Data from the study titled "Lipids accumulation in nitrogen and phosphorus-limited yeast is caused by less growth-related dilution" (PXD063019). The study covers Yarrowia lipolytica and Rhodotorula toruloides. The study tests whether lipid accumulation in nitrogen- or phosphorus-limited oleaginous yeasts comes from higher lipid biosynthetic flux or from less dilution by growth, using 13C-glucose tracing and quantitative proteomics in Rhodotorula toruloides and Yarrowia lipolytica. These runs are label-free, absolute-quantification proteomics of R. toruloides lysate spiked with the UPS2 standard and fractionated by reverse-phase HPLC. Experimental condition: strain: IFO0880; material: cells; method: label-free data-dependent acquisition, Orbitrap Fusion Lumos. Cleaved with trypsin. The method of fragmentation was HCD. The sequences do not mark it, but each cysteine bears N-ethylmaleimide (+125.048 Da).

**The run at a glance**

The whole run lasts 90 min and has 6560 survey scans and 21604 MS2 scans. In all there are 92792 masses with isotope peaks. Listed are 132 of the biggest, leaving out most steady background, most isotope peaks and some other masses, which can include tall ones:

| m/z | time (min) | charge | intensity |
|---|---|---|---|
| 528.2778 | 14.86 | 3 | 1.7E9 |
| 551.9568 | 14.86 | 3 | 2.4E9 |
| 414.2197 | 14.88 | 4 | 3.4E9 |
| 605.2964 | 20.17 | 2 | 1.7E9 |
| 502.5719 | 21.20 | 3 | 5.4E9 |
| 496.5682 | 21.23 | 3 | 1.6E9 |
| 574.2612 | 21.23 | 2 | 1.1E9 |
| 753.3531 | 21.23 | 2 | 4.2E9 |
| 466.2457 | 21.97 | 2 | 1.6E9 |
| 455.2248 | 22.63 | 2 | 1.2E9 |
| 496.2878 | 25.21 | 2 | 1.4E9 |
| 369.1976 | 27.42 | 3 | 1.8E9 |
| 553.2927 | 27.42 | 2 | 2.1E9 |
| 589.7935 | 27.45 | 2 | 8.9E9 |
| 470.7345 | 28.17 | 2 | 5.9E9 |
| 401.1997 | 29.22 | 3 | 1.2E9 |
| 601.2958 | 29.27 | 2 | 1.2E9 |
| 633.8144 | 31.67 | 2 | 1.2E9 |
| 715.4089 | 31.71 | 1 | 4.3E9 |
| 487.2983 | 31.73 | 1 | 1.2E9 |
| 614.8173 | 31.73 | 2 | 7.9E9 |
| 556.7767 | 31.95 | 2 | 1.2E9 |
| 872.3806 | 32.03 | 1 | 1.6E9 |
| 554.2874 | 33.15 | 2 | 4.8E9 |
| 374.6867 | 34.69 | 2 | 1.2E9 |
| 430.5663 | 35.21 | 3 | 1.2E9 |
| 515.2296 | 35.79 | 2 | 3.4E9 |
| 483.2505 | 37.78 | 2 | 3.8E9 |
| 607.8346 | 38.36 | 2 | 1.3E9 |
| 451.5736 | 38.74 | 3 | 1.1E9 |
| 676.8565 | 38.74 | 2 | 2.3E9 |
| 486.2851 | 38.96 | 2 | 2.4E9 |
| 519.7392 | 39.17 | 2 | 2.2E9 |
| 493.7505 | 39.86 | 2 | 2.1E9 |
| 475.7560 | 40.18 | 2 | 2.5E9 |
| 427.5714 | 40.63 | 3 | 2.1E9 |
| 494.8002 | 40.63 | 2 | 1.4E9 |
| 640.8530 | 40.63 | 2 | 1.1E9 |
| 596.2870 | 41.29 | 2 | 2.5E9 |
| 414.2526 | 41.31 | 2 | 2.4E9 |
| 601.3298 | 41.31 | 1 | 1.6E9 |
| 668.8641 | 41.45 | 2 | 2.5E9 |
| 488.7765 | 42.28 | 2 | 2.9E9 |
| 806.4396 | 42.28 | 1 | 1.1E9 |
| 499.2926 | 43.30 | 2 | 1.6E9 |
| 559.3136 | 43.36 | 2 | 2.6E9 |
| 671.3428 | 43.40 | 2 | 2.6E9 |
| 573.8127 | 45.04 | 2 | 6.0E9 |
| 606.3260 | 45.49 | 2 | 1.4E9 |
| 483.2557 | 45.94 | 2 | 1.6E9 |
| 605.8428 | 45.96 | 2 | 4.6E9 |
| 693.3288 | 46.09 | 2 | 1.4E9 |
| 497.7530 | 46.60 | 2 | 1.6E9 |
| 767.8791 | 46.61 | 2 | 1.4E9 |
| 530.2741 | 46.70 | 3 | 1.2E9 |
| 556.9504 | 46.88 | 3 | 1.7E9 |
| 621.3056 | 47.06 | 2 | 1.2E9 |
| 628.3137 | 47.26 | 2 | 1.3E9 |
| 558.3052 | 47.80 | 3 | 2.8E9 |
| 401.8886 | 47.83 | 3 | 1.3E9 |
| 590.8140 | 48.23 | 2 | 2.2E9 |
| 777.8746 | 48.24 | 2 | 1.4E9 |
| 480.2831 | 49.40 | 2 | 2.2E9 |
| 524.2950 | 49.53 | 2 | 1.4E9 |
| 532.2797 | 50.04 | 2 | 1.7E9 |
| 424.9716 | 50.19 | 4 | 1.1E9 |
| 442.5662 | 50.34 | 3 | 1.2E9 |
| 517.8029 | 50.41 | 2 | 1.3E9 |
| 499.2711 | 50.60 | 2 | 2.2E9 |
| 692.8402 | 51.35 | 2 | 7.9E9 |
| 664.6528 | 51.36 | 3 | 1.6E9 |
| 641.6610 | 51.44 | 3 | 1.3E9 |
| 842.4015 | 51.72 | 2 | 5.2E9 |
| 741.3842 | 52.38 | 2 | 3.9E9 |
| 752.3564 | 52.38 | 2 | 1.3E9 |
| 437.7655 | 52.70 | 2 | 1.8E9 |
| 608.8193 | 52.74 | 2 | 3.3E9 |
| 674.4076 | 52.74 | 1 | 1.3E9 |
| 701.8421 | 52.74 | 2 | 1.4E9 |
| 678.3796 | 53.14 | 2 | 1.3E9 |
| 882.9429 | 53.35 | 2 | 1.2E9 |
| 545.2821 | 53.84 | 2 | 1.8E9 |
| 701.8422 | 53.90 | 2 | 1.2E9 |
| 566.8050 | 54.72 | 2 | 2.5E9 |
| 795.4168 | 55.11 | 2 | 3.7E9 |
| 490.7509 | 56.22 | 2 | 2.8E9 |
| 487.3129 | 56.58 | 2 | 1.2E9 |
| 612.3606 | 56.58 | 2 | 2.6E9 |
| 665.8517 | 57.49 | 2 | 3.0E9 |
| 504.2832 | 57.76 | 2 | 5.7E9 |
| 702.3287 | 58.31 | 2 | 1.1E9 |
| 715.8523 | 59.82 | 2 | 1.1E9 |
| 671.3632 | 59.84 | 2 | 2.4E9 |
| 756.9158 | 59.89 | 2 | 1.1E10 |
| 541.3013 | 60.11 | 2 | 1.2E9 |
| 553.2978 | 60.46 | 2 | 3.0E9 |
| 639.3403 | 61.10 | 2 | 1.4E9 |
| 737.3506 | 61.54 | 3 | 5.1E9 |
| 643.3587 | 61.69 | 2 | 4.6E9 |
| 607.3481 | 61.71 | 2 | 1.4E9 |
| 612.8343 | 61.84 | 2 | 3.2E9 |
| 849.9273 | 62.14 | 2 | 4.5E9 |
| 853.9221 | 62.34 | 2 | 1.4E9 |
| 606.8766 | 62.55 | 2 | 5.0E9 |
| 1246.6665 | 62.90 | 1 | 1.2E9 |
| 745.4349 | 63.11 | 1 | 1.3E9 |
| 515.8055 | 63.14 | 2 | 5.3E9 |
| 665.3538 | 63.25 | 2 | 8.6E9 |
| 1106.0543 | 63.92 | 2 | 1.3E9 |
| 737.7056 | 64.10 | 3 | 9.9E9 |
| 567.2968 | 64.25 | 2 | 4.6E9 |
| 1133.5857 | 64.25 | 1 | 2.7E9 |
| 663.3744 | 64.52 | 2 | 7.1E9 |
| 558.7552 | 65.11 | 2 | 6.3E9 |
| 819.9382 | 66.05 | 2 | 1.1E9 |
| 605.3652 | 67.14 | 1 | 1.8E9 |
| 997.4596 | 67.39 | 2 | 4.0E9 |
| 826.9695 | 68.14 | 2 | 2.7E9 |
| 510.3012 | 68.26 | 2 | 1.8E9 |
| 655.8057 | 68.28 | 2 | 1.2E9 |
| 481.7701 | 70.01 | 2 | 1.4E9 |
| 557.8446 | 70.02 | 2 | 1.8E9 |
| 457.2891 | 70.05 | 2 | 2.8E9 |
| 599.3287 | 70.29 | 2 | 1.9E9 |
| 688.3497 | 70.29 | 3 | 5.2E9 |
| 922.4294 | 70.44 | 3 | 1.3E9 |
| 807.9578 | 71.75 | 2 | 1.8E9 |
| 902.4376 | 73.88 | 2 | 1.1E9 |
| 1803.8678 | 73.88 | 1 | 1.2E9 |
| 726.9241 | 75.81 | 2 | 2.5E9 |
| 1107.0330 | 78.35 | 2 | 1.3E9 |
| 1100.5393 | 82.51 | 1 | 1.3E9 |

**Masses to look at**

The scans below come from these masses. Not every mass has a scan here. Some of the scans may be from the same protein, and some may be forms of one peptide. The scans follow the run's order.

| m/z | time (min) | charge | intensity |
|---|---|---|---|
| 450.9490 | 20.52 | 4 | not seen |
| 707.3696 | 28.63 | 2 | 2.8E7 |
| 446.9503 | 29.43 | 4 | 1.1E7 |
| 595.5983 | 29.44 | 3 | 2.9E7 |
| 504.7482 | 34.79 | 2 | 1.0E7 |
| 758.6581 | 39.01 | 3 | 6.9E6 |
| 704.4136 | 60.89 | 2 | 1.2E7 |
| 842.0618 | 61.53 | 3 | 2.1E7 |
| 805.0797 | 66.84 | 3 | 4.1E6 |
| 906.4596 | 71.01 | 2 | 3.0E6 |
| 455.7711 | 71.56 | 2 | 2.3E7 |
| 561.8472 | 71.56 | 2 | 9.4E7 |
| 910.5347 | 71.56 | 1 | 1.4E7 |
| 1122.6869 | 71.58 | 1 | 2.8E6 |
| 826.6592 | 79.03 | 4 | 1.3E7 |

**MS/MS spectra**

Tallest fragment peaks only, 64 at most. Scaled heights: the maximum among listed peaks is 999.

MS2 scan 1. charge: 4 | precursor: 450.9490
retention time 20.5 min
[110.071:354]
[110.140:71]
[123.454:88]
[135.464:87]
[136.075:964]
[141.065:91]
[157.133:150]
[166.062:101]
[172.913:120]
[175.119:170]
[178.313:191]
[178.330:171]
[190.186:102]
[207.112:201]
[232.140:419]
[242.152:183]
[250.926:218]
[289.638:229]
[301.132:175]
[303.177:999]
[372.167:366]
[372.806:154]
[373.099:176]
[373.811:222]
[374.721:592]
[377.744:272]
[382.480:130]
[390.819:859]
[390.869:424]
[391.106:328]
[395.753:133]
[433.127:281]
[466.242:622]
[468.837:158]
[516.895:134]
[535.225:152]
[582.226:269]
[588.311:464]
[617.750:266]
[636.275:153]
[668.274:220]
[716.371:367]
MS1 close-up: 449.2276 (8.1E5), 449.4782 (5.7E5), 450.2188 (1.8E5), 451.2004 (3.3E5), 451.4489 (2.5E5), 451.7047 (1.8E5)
Assignments:
| m/z | ion |
|---|---|
| 175.119 | y1 |
| 232.140 | y2 |
| 303.177 | y3 |
| 466.242 | y4 |
| 372.167 | b3 |
| 535.225 | b4 |
| 582.226 | b10++ |
| 617.750 | b11++ |
| 668.274 | b12++ |
| 207.112 | a2 |
| 301.132 | internal-YH |
| 110.071 | H immonium |
| 136.075 | Y immonium |
Sequence: AYHYAGTDHM(+15.99)ATYAGR (0.99)
From: BY PROTMAP: gi|342319718|gb|EGU11665.1| DnaJ domain containing protein [Rhodotorula glutinis ATCC 204091] (FGENESH: predicted gene_6.372, A0A0K3CCW0)

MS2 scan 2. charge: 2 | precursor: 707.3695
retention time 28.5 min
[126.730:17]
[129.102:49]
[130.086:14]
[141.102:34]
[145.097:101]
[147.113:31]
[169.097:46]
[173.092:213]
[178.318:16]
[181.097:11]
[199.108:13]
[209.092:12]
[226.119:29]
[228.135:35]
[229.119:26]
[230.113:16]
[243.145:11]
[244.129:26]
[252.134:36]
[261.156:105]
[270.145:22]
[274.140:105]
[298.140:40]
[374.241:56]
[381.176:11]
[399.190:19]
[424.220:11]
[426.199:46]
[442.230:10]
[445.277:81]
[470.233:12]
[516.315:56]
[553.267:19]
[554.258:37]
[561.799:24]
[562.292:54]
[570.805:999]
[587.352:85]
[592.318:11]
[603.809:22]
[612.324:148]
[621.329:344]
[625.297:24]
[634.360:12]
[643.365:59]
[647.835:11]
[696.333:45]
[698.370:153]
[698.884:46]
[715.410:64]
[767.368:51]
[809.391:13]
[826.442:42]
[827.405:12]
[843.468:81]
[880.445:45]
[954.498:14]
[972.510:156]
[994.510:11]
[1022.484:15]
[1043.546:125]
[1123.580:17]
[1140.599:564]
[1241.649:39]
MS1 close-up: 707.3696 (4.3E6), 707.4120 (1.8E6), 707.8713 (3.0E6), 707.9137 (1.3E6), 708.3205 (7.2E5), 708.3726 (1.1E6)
Assignments:
| m/z | ion |
|---|---|
| 147.113 | y1 |
| 261.156 | y2 |
| 374.241 | y3 |
| 445.277 | y4 |
| 516.315 | y5 |
| 587.352 | y6 |
| 715.410 | y7 |
| 843.468 | y8 |
| 972.510 | y9 |
| 1043.546 | y10 |
| 1140.599 | y11 |
| 570.805 | y11++ |
| 1241.649 | y12 |
| 621.329 | y12++ |
| 173.092 | b2 |
| 274.140 | b3 |
| 442.230 | b5 |
| 129.102 | y1-H2O |
| 130.086 | y1-NH3 |
| 243.145 | y2-H2O |
| 244.129 | y2-NH3 |
| 826.442 | y8-NH3 |
| 954.498 | y9-H2O |
| 1123.580 | y11-NH3 |
| 561.799 | y11-H2O++ |
| 562.292 | y11-NH3++ |
| 612.324 | y12-H2O++ |
| 647.835 | y13-H2O++ |
| 424.220 | b5-H2O |
| 553.267 | b6-H2O |
| 1022.484 | b11-H2O |
| 145.097 | a2 |
| 698.370 | parent-H2O++ |
| 141.102 | internal-PA-CO |
| 169.097 | internal-PA |
| 181.097 | internal-TP-H2O |
| 199.108 | internal-TP |
| 228.135 | internal-LN |
| 252.134 | internal-ATP-H2O |
| 270.145 | internal-ATP |
| 298.140 | internal-PAE |
| 399.190 | internal-TPAE |
| 426.199 | internal-PAEQ |
| 554.258 | internal-PAEQQ |
| 625.297 | internal-PAEQQA |
Sequence: TATPAEQQAAALNK (0.99)
From: DUF1168 domain protein (AAT19DRAFT_11936, A0A2T0AEU8)

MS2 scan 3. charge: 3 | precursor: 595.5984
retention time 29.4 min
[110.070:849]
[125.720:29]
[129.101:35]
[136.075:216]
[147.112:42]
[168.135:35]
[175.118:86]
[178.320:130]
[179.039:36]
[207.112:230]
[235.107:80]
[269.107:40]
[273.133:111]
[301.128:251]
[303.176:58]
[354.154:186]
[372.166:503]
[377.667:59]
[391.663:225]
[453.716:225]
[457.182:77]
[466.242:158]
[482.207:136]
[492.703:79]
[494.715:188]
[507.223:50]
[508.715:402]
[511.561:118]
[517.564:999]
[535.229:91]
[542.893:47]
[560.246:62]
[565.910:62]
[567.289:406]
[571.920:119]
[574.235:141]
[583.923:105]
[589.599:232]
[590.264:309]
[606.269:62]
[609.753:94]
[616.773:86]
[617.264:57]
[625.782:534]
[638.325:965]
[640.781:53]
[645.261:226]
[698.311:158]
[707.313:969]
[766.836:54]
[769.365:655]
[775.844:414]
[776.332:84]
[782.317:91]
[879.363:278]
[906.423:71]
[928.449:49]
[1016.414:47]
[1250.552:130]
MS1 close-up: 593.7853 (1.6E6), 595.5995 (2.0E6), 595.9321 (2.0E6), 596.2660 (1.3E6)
Against scan 1, the neutral mass is about 15.99 Da lighter. Shared peaks include that scan's b3, b4, y1, y3 and y4. Moved by the same mass, divided by the ion's charge: that scan's b10++ to 574.235, b11++ to 609.753.
Assignments:
| m/z | ion |
|---|---|
| 175.118 | y1 |
| 303.176 | y3 |
| 466.242 | y4 |
| 567.289 | y5 |
| 638.325 | y6 |
| 769.365 | y7 |
| 906.423 | y8 |
| 453.716 | y8++ |
| 590.264 | y11++ |
| 1250.552 | y12 |
| 625.782 | y12++ |
| 707.313 | y13++ |
| 775.844 | y14++ |
| 517.564 | y14+++ |
| 571.920 | y15+++ |
| 235.107 | b2 |
| 372.166 | b3 |
| 535.229 | b4 |
| 606.269 | b5 |
| 879.363 | b8 |
| 1016.414 | b9 |
| 508.715 | b9++ |
| 574.235 | b10++ |
| 609.753 | b11++ |
| 616.773 | y12-H2O++ |
| 617.264 | y12-NH3++ |
| 698.311 | y13-H2O++ |
| 766.836 | y14-H2O++ |
| 354.154 | b3-H2O |
| 207.112 | a2 |
| 589.599 | parent-H2O+++ |
| 269.107 | internal-HM |
| 273.133 | internal-YH-CO |
| 301.128 | internal-YH |
| 110.070 | H immonium |
| 136.075 | Y immonium |
Sequence: AYHYAGTDHMATYAGR (0.99)
From: BY PROTMAP: gi|342319718|gb|EGU11665.1| DnaJ domain containing protein [Rhodotorula glutinis ATCC 204091] (FGENESH: predicted gene_6.372, A0A0K3CCW0)

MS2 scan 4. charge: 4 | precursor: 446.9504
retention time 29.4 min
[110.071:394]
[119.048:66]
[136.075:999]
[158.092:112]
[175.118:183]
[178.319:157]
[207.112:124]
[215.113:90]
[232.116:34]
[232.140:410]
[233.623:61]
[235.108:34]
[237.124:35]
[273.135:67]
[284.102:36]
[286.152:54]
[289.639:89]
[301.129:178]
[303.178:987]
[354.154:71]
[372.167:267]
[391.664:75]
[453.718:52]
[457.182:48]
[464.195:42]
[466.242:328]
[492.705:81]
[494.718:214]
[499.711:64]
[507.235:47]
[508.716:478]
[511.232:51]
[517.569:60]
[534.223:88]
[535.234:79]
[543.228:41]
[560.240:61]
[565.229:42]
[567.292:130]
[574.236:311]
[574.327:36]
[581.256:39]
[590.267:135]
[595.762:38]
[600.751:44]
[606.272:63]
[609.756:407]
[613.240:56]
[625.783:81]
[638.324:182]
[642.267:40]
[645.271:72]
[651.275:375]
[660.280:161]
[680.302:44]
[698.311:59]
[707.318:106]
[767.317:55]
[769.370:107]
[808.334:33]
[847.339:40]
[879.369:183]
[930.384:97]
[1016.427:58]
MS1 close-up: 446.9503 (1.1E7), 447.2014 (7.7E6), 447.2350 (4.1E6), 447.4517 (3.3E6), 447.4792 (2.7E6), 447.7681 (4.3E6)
Same neutral mass as scan 3, in a different charge state and at about the same time. Recurring here: that scan's y5, y6, y7, y8++, y11++, y12++, y13++ and y14+++.
Assignments:
| m/z | ion |
|---|---|
| 175.118 | y1 |
| 232.140 | y2 |
| 303.178 | y3 |
| 466.242 | y4 |
| 233.623 | y4++ |
| 567.292 | y5 |
| 638.324 | y6 |
| 769.370 | y7 |
| 453.718 | y8++ |
| 511.232 | y9++ |
| 590.267 | y11++ |
| 625.783 | y12++ |
| 707.318 | y13++ |
| 517.569 | y14+++ |
| 235.108 | b2 |
| 372.167 | b3 |
| 535.234 | b4 |
| 606.272 | b5 |
| 879.369 | b8 |
| 1016.427 | b9 |
| 508.716 | b9++ |
| 574.236 | b10++ |
| 609.756 | b11++ |
| 660.280 | b12++ |
| 158.092 | y1-NH3 |
| 215.113 | y2-NH3 |
| 286.152 | y3-NH3 |
| 581.256 | y11-H2O++ |
| 698.311 | y13-H2O++ |
| 354.154 | b3-H2O |
| 499.711 | b9-H2O++ |
| 565.229 | b10-H2O++ |
| 600.751 | b11-H2O++ |
| 651.275 | b12-H2O++ |
| 207.112 | a2 |
| 507.235 | a4 |
| 273.135 | internal-YH-CO |
| 301.129 | internal-YH |
| 464.195 | internal-YHY |
| 110.071 | H immonium |
| 136.075 | Y immonium |
Sequence: AYHYAGTDHMATYAGR (0.99)
From: BY PROTMAP: gi|342319718|gb|EGU11665.1| DnaJ domain containing protein [Rhodotorula glutinis ATCC 204091] (FGENESH: predicted gene_6.372, A0A0K3CCW0)

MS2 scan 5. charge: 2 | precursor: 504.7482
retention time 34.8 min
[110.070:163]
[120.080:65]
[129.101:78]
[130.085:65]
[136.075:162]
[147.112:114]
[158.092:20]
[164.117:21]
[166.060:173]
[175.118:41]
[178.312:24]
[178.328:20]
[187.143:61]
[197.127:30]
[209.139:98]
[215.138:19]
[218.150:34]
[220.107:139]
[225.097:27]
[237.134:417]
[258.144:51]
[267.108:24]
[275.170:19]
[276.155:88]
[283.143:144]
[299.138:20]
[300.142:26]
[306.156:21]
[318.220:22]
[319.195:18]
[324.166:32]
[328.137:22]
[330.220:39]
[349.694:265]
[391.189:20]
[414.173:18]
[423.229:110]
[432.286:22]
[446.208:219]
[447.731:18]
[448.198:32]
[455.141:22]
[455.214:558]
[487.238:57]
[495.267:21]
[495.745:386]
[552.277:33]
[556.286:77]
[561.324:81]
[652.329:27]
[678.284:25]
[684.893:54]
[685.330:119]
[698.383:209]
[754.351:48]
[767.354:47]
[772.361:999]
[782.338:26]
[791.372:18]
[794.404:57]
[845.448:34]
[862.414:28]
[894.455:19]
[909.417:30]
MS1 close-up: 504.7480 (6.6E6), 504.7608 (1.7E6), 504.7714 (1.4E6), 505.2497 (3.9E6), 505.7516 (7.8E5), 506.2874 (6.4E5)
Assignments:
| m/z | ion |
|---|---|
| 175.118 | y1 |
| 556.286 | y4 |
| 685.330 | y5 |
| 772.361 | y6 |
| 909.417 | y7 |
| 455.214 | y7++ |
| 237.134 | b2 |
| 324.166 | b3 |
| 158.092 | y1-NH3 |
| 754.351 | y6-H2O |
| 446.208 | y7-H2O++ |
| 306.156 | b3-H2O |
| 209.139 | a2 |
| 495.745 | parent-H2O++ |
| 225.097 | internal-HS |
| 110.070 | H immonium |
| 120.080 | F immonium |
Sequence: VHSEFSFR (0.99)
From: BY PROTMAP: gi|647400271|emb|CDR45588.1| RHTO0S11e02322g1_1 [Rhodosporidium toruloides] (FGENESH: predicted gene_3.85, A0A0K3CA99)

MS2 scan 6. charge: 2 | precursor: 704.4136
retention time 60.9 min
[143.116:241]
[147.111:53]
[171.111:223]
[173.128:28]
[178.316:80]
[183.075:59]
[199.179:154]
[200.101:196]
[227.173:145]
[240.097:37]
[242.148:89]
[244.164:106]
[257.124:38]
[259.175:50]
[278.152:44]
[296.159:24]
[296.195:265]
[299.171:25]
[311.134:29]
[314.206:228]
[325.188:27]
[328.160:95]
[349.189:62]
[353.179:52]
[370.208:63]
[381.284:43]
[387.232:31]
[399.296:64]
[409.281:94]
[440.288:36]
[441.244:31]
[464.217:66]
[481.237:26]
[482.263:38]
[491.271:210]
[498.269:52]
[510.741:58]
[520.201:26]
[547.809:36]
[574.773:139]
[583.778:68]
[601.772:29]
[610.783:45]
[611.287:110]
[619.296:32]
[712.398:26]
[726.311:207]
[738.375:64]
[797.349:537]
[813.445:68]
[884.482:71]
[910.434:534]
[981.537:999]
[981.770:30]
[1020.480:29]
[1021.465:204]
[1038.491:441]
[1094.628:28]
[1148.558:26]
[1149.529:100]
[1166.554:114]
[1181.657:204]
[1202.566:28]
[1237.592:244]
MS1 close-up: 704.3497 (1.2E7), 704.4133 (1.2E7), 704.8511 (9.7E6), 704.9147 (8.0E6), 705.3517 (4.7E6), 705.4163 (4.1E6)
Assignments:
| m/z | ion |
|---|---|
| 147.111 | y1 |
| 244.164 | y2 |
| 440.288 | y4 |
| 712.398 | y7 |
| 813.445 | y8 |
| 884.482 | y9 |
| 981.537 | y10 |
| 491.271 | y10++ |
| 1094.628 | y11 |
| 547.809 | y11++ |
| 1181.657 | y12 |
| 227.173 | b2 |
| 314.206 | b3 |
| 482.263 | y10-H2O++ |
| 296.195 | b3-H2O |
| 409.281 | b4-H2O |
| 199.179 | a2 |
Sequence: LLSLPATASNPVPK (0.99)
From: Rrp15p-domain containing protein (FGENESH: predicted gene_3.144, A0A0K3CB27)

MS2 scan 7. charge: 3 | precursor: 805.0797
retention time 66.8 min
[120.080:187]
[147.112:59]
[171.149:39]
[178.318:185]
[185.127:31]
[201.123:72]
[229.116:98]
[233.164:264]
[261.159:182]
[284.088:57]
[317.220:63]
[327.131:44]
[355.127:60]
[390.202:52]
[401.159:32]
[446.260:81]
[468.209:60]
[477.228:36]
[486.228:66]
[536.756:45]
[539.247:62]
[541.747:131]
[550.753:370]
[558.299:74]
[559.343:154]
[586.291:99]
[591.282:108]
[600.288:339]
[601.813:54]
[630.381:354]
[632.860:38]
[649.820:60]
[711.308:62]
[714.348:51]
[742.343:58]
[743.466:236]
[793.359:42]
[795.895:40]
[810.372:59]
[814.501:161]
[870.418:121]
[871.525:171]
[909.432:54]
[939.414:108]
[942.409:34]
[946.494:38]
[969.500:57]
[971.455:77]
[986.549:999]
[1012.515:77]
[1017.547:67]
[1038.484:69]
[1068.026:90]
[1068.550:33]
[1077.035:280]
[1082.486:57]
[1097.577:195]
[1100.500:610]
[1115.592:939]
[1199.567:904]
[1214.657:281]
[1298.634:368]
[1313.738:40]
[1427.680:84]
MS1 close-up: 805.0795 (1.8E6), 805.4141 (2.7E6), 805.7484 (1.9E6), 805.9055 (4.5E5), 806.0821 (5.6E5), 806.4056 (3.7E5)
Assignments: no assignments
Sequence: unidentified

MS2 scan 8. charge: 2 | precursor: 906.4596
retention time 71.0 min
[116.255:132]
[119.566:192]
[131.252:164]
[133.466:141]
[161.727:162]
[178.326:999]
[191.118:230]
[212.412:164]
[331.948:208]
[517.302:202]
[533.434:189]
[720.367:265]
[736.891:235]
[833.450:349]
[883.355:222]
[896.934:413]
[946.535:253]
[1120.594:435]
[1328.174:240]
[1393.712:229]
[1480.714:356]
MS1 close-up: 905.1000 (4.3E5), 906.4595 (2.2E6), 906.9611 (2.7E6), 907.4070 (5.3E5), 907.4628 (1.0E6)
Assignments:
| m/z | ion |
|---|---|
| 720.367 | y8 |
| 833.450 | y9 |
| 946.535 | y10 |
| 1120.594 | y12 |
| 1393.712 | y15 |
| 1480.714 | y16 |
| 191.118 | a2 |
Sequence: AFLSSDASSLLSGSGAVSR (0.90)
From: Golgi apparatus membrane protein TVP38 (FGENESH: predicted gene_9.284, A0A0K3CK63)

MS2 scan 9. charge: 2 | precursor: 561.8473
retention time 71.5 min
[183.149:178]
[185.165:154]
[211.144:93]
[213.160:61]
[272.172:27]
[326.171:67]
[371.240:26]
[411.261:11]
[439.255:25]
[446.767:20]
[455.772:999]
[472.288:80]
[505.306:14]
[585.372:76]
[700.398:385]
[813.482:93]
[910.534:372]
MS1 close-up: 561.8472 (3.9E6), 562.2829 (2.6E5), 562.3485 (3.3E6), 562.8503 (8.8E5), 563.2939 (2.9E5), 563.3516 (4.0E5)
Assignments:
| m/z | ion |
|---|---|
| 272.172 | y2 |
| 371.240 | y3 |
| 472.288 | y4 |
| 585.372 | y5 |
| 700.398 | y6 |
| 813.482 | y7 |
| 910.534 | y8 |
| 455.772 | y8++ |
| 505.306 | y9++ |
| 213.160 | b2 |
| 446.767 | y8-H2O++ |
| 185.165 | a2 |
| 183.149 | internal-PI-CO |
| 211.144 | internal-PI |
| 326.171 | internal-PID |
| 411.261 | internal-LTVP |
| 439.255 | internal-PIDL |
Sequence: LVPIDLTVPR (0.99)
From: BY PROTMAP: gi|472581495|gb|EMS19229.1| C-3 sterol dehydrogenase [Rhodosporidium toruloides NP11] gi|647397053|emb|CDR39821.1| RHTO0S04e10154g1_1 [Rhodosporidium toruloides] (FGENESH: predicted gene_1.414, A0A0K3C6T5)

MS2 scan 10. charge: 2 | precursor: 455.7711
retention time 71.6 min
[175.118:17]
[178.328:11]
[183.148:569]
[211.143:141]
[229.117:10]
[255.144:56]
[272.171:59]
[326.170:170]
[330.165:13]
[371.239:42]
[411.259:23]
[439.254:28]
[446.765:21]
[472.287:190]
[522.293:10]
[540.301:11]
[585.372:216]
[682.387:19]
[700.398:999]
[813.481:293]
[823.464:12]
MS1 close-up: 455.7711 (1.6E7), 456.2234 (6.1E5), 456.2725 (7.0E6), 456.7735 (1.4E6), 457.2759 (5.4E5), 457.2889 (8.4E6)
Against scan 9, this peptide measures about 212.15 Da lighter. The two peak together, so the shorter may have broken off the longer in the ion source. Shared peaks include that scan's y2, y3, y4, y5, y6 and y7.
Assignments:
| m/z | ion |
|---|---|
| 175.118 | y1 |
| 272.171 | y2 |
| 371.239 | y3 |
| 472.287 | y4 |
| 585.372 | y5 |
| 700.398 | y6 |
| 813.481 | y7 |
| 211.143 | b2 |
| 326.170 | b3 |
| 439.254 | b4 |
| 540.301 | b5 |
| 255.144 | y2-NH3 |
| 682.387 | y6-H2O |
| 522.293 | b5-H2O |
| 183.148 | a2 |
| 411.259 | a4 |
| 446.765 | parent-H2O++ |
| 229.117 | internal-ID |
| 330.165 | internal-DLT |
Sequence: PIDLTVPR (0.99)
From: BY PROTMAP: gi|472581495|gb|EMS19229.1| C-3 sterol dehydrogenase [Rhodosporidium toruloides NP11] gi|647397053|emb|CDR39821.1| RHTO0S04e10154g1_1 [Rhodosporidium toruloides] (FGENESH: predicted gene_1.414, A0A0K3C6T5)

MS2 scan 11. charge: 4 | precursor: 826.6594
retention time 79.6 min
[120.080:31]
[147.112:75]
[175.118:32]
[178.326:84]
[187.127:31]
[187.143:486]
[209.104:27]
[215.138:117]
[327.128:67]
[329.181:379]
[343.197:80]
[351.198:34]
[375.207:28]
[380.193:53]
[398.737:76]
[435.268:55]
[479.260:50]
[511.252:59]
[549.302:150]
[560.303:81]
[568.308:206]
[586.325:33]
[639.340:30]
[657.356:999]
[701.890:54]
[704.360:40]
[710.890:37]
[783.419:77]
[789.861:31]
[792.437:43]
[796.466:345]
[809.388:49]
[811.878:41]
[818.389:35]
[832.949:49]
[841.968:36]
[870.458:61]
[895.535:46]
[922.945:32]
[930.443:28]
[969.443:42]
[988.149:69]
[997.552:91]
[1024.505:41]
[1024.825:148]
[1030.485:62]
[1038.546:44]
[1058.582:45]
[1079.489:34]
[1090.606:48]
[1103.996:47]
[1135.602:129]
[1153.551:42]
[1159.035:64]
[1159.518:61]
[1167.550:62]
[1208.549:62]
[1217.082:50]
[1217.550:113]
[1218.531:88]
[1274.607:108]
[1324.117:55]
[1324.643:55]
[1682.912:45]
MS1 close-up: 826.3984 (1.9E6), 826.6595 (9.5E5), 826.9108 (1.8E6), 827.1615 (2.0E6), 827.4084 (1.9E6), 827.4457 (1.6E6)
Assignments: no assignments
Sequence: no reliable match

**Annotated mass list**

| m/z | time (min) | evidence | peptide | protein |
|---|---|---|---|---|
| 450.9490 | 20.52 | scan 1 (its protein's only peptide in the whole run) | AYHYAGTDHM(+15.99)ATYAGR | BY PROTMAP: gi|342319718|gb|EGU11665.1| DnaJ domain containing protein [Rhodotorula glutinis ATCC 204091] (A0A0K3CCW0) (rests on one peptide) |
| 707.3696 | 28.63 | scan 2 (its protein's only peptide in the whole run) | TATPAEQQAAALNK | DUF1168 domain protein (A0A2T0AEU8) (rests on one peptide) |
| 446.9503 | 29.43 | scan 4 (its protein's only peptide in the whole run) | AYHYAGTDHMATYAGR | BY PROTMAP: gi|342319718|gb|EGU11665.1| DnaJ domain containing protein [Rhodotorula glutinis ATCC 204091] (A0A0K3CCW0) (rests on one peptide) |
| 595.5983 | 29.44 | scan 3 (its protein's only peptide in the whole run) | AYHYAGTDHMATYAGR | BY PROTMAP: gi|342319718|gb|EGU11665.1| DnaJ domain containing protein [Rhodotorula glutinis ATCC 204091] (A0A0K3CCW0) (rests on one peptide) |
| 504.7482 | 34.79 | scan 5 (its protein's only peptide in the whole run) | VHSEFSFR | BY PROTMAP: gi|647400271|emb|CDR45588.1| RHTO0S11e02322g1_1 [Rhodosporidium toruloides] (A0A0K3CA99) (rests on one peptide) |
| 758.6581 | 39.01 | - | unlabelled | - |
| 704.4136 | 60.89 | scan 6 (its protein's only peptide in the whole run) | LLSLPATASNPVPK | Rrp15p-domain containing protein (A0A0K3CB27) (rests on one peptide) |
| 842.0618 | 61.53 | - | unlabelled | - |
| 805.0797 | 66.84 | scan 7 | unlabelled | - |
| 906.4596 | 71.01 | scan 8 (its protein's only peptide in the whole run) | AFLSSDASSLLSGSGAVSR | Golgi apparatus membrane protein TVP38 (A0A0K3CK63) (rests on one peptide) |
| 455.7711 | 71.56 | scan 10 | PIDLTVPR | BY PROTMAP: gi|472581495|gb|EMS19229.1| C-3 sterol dehydrogenase [Rhodosporidium toruloides NP11] gi|647397053|emb|CDR39821.1| RHTO0S04e10154g1_1 [Rhodosporidium toruloides] (A0A0K3C6T5) |
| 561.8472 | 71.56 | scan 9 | LVPIDLTVPR | BY PROTMAP: gi|472581495|gb|EMS19229.1| C-3 sterol dehydrogenase [Rhodosporidium toruloides NP11] gi|647397053|emb|CDR39821.1| RHTO0S04e10154g1_1 [Rhodosporidium toruloides] (A0A0K3C6T5) |
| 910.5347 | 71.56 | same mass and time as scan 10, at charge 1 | PIDLTVPR | BY PROTMAP: gi|472581495|gb|EMS19229.1| C-3 sterol dehydrogenase [Rhodosporidium toruloides NP11] gi|647397053|emb|CDR39821.1| RHTO0S04e10154g1_1 [Rhodosporidium toruloides] (A0A0K3C6T5) |
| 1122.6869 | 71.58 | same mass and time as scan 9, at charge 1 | LVPIDLTVPR | BY PROTMAP: gi|472581495|gb|EMS19229.1| C-3 sterol dehydrogenase [Rhodosporidium toruloides NP11] gi|647397053|emb|CDR39821.1| RHTO0S04e10154g1_1 [Rhodosporidium toruloides] (A0A0K3C6T5) |
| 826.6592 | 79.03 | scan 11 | unlabelled | - |

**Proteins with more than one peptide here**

- Scans 9 and 10: 2 peptides of BY PROTMAP: gi|472581495|gb|EMS19229.1| C-3 sterol dehydrogenase [Rhodosporidium toruloides NP11] gi|647397053|emb|CDR39821.1| RHTO0S04e10154g1_1 [Rhodosporidium toruloides] (FGENESH: predicted gene_1.414, A0A0K3C6T5). These scans cover residues 242-251 of its 440 residues.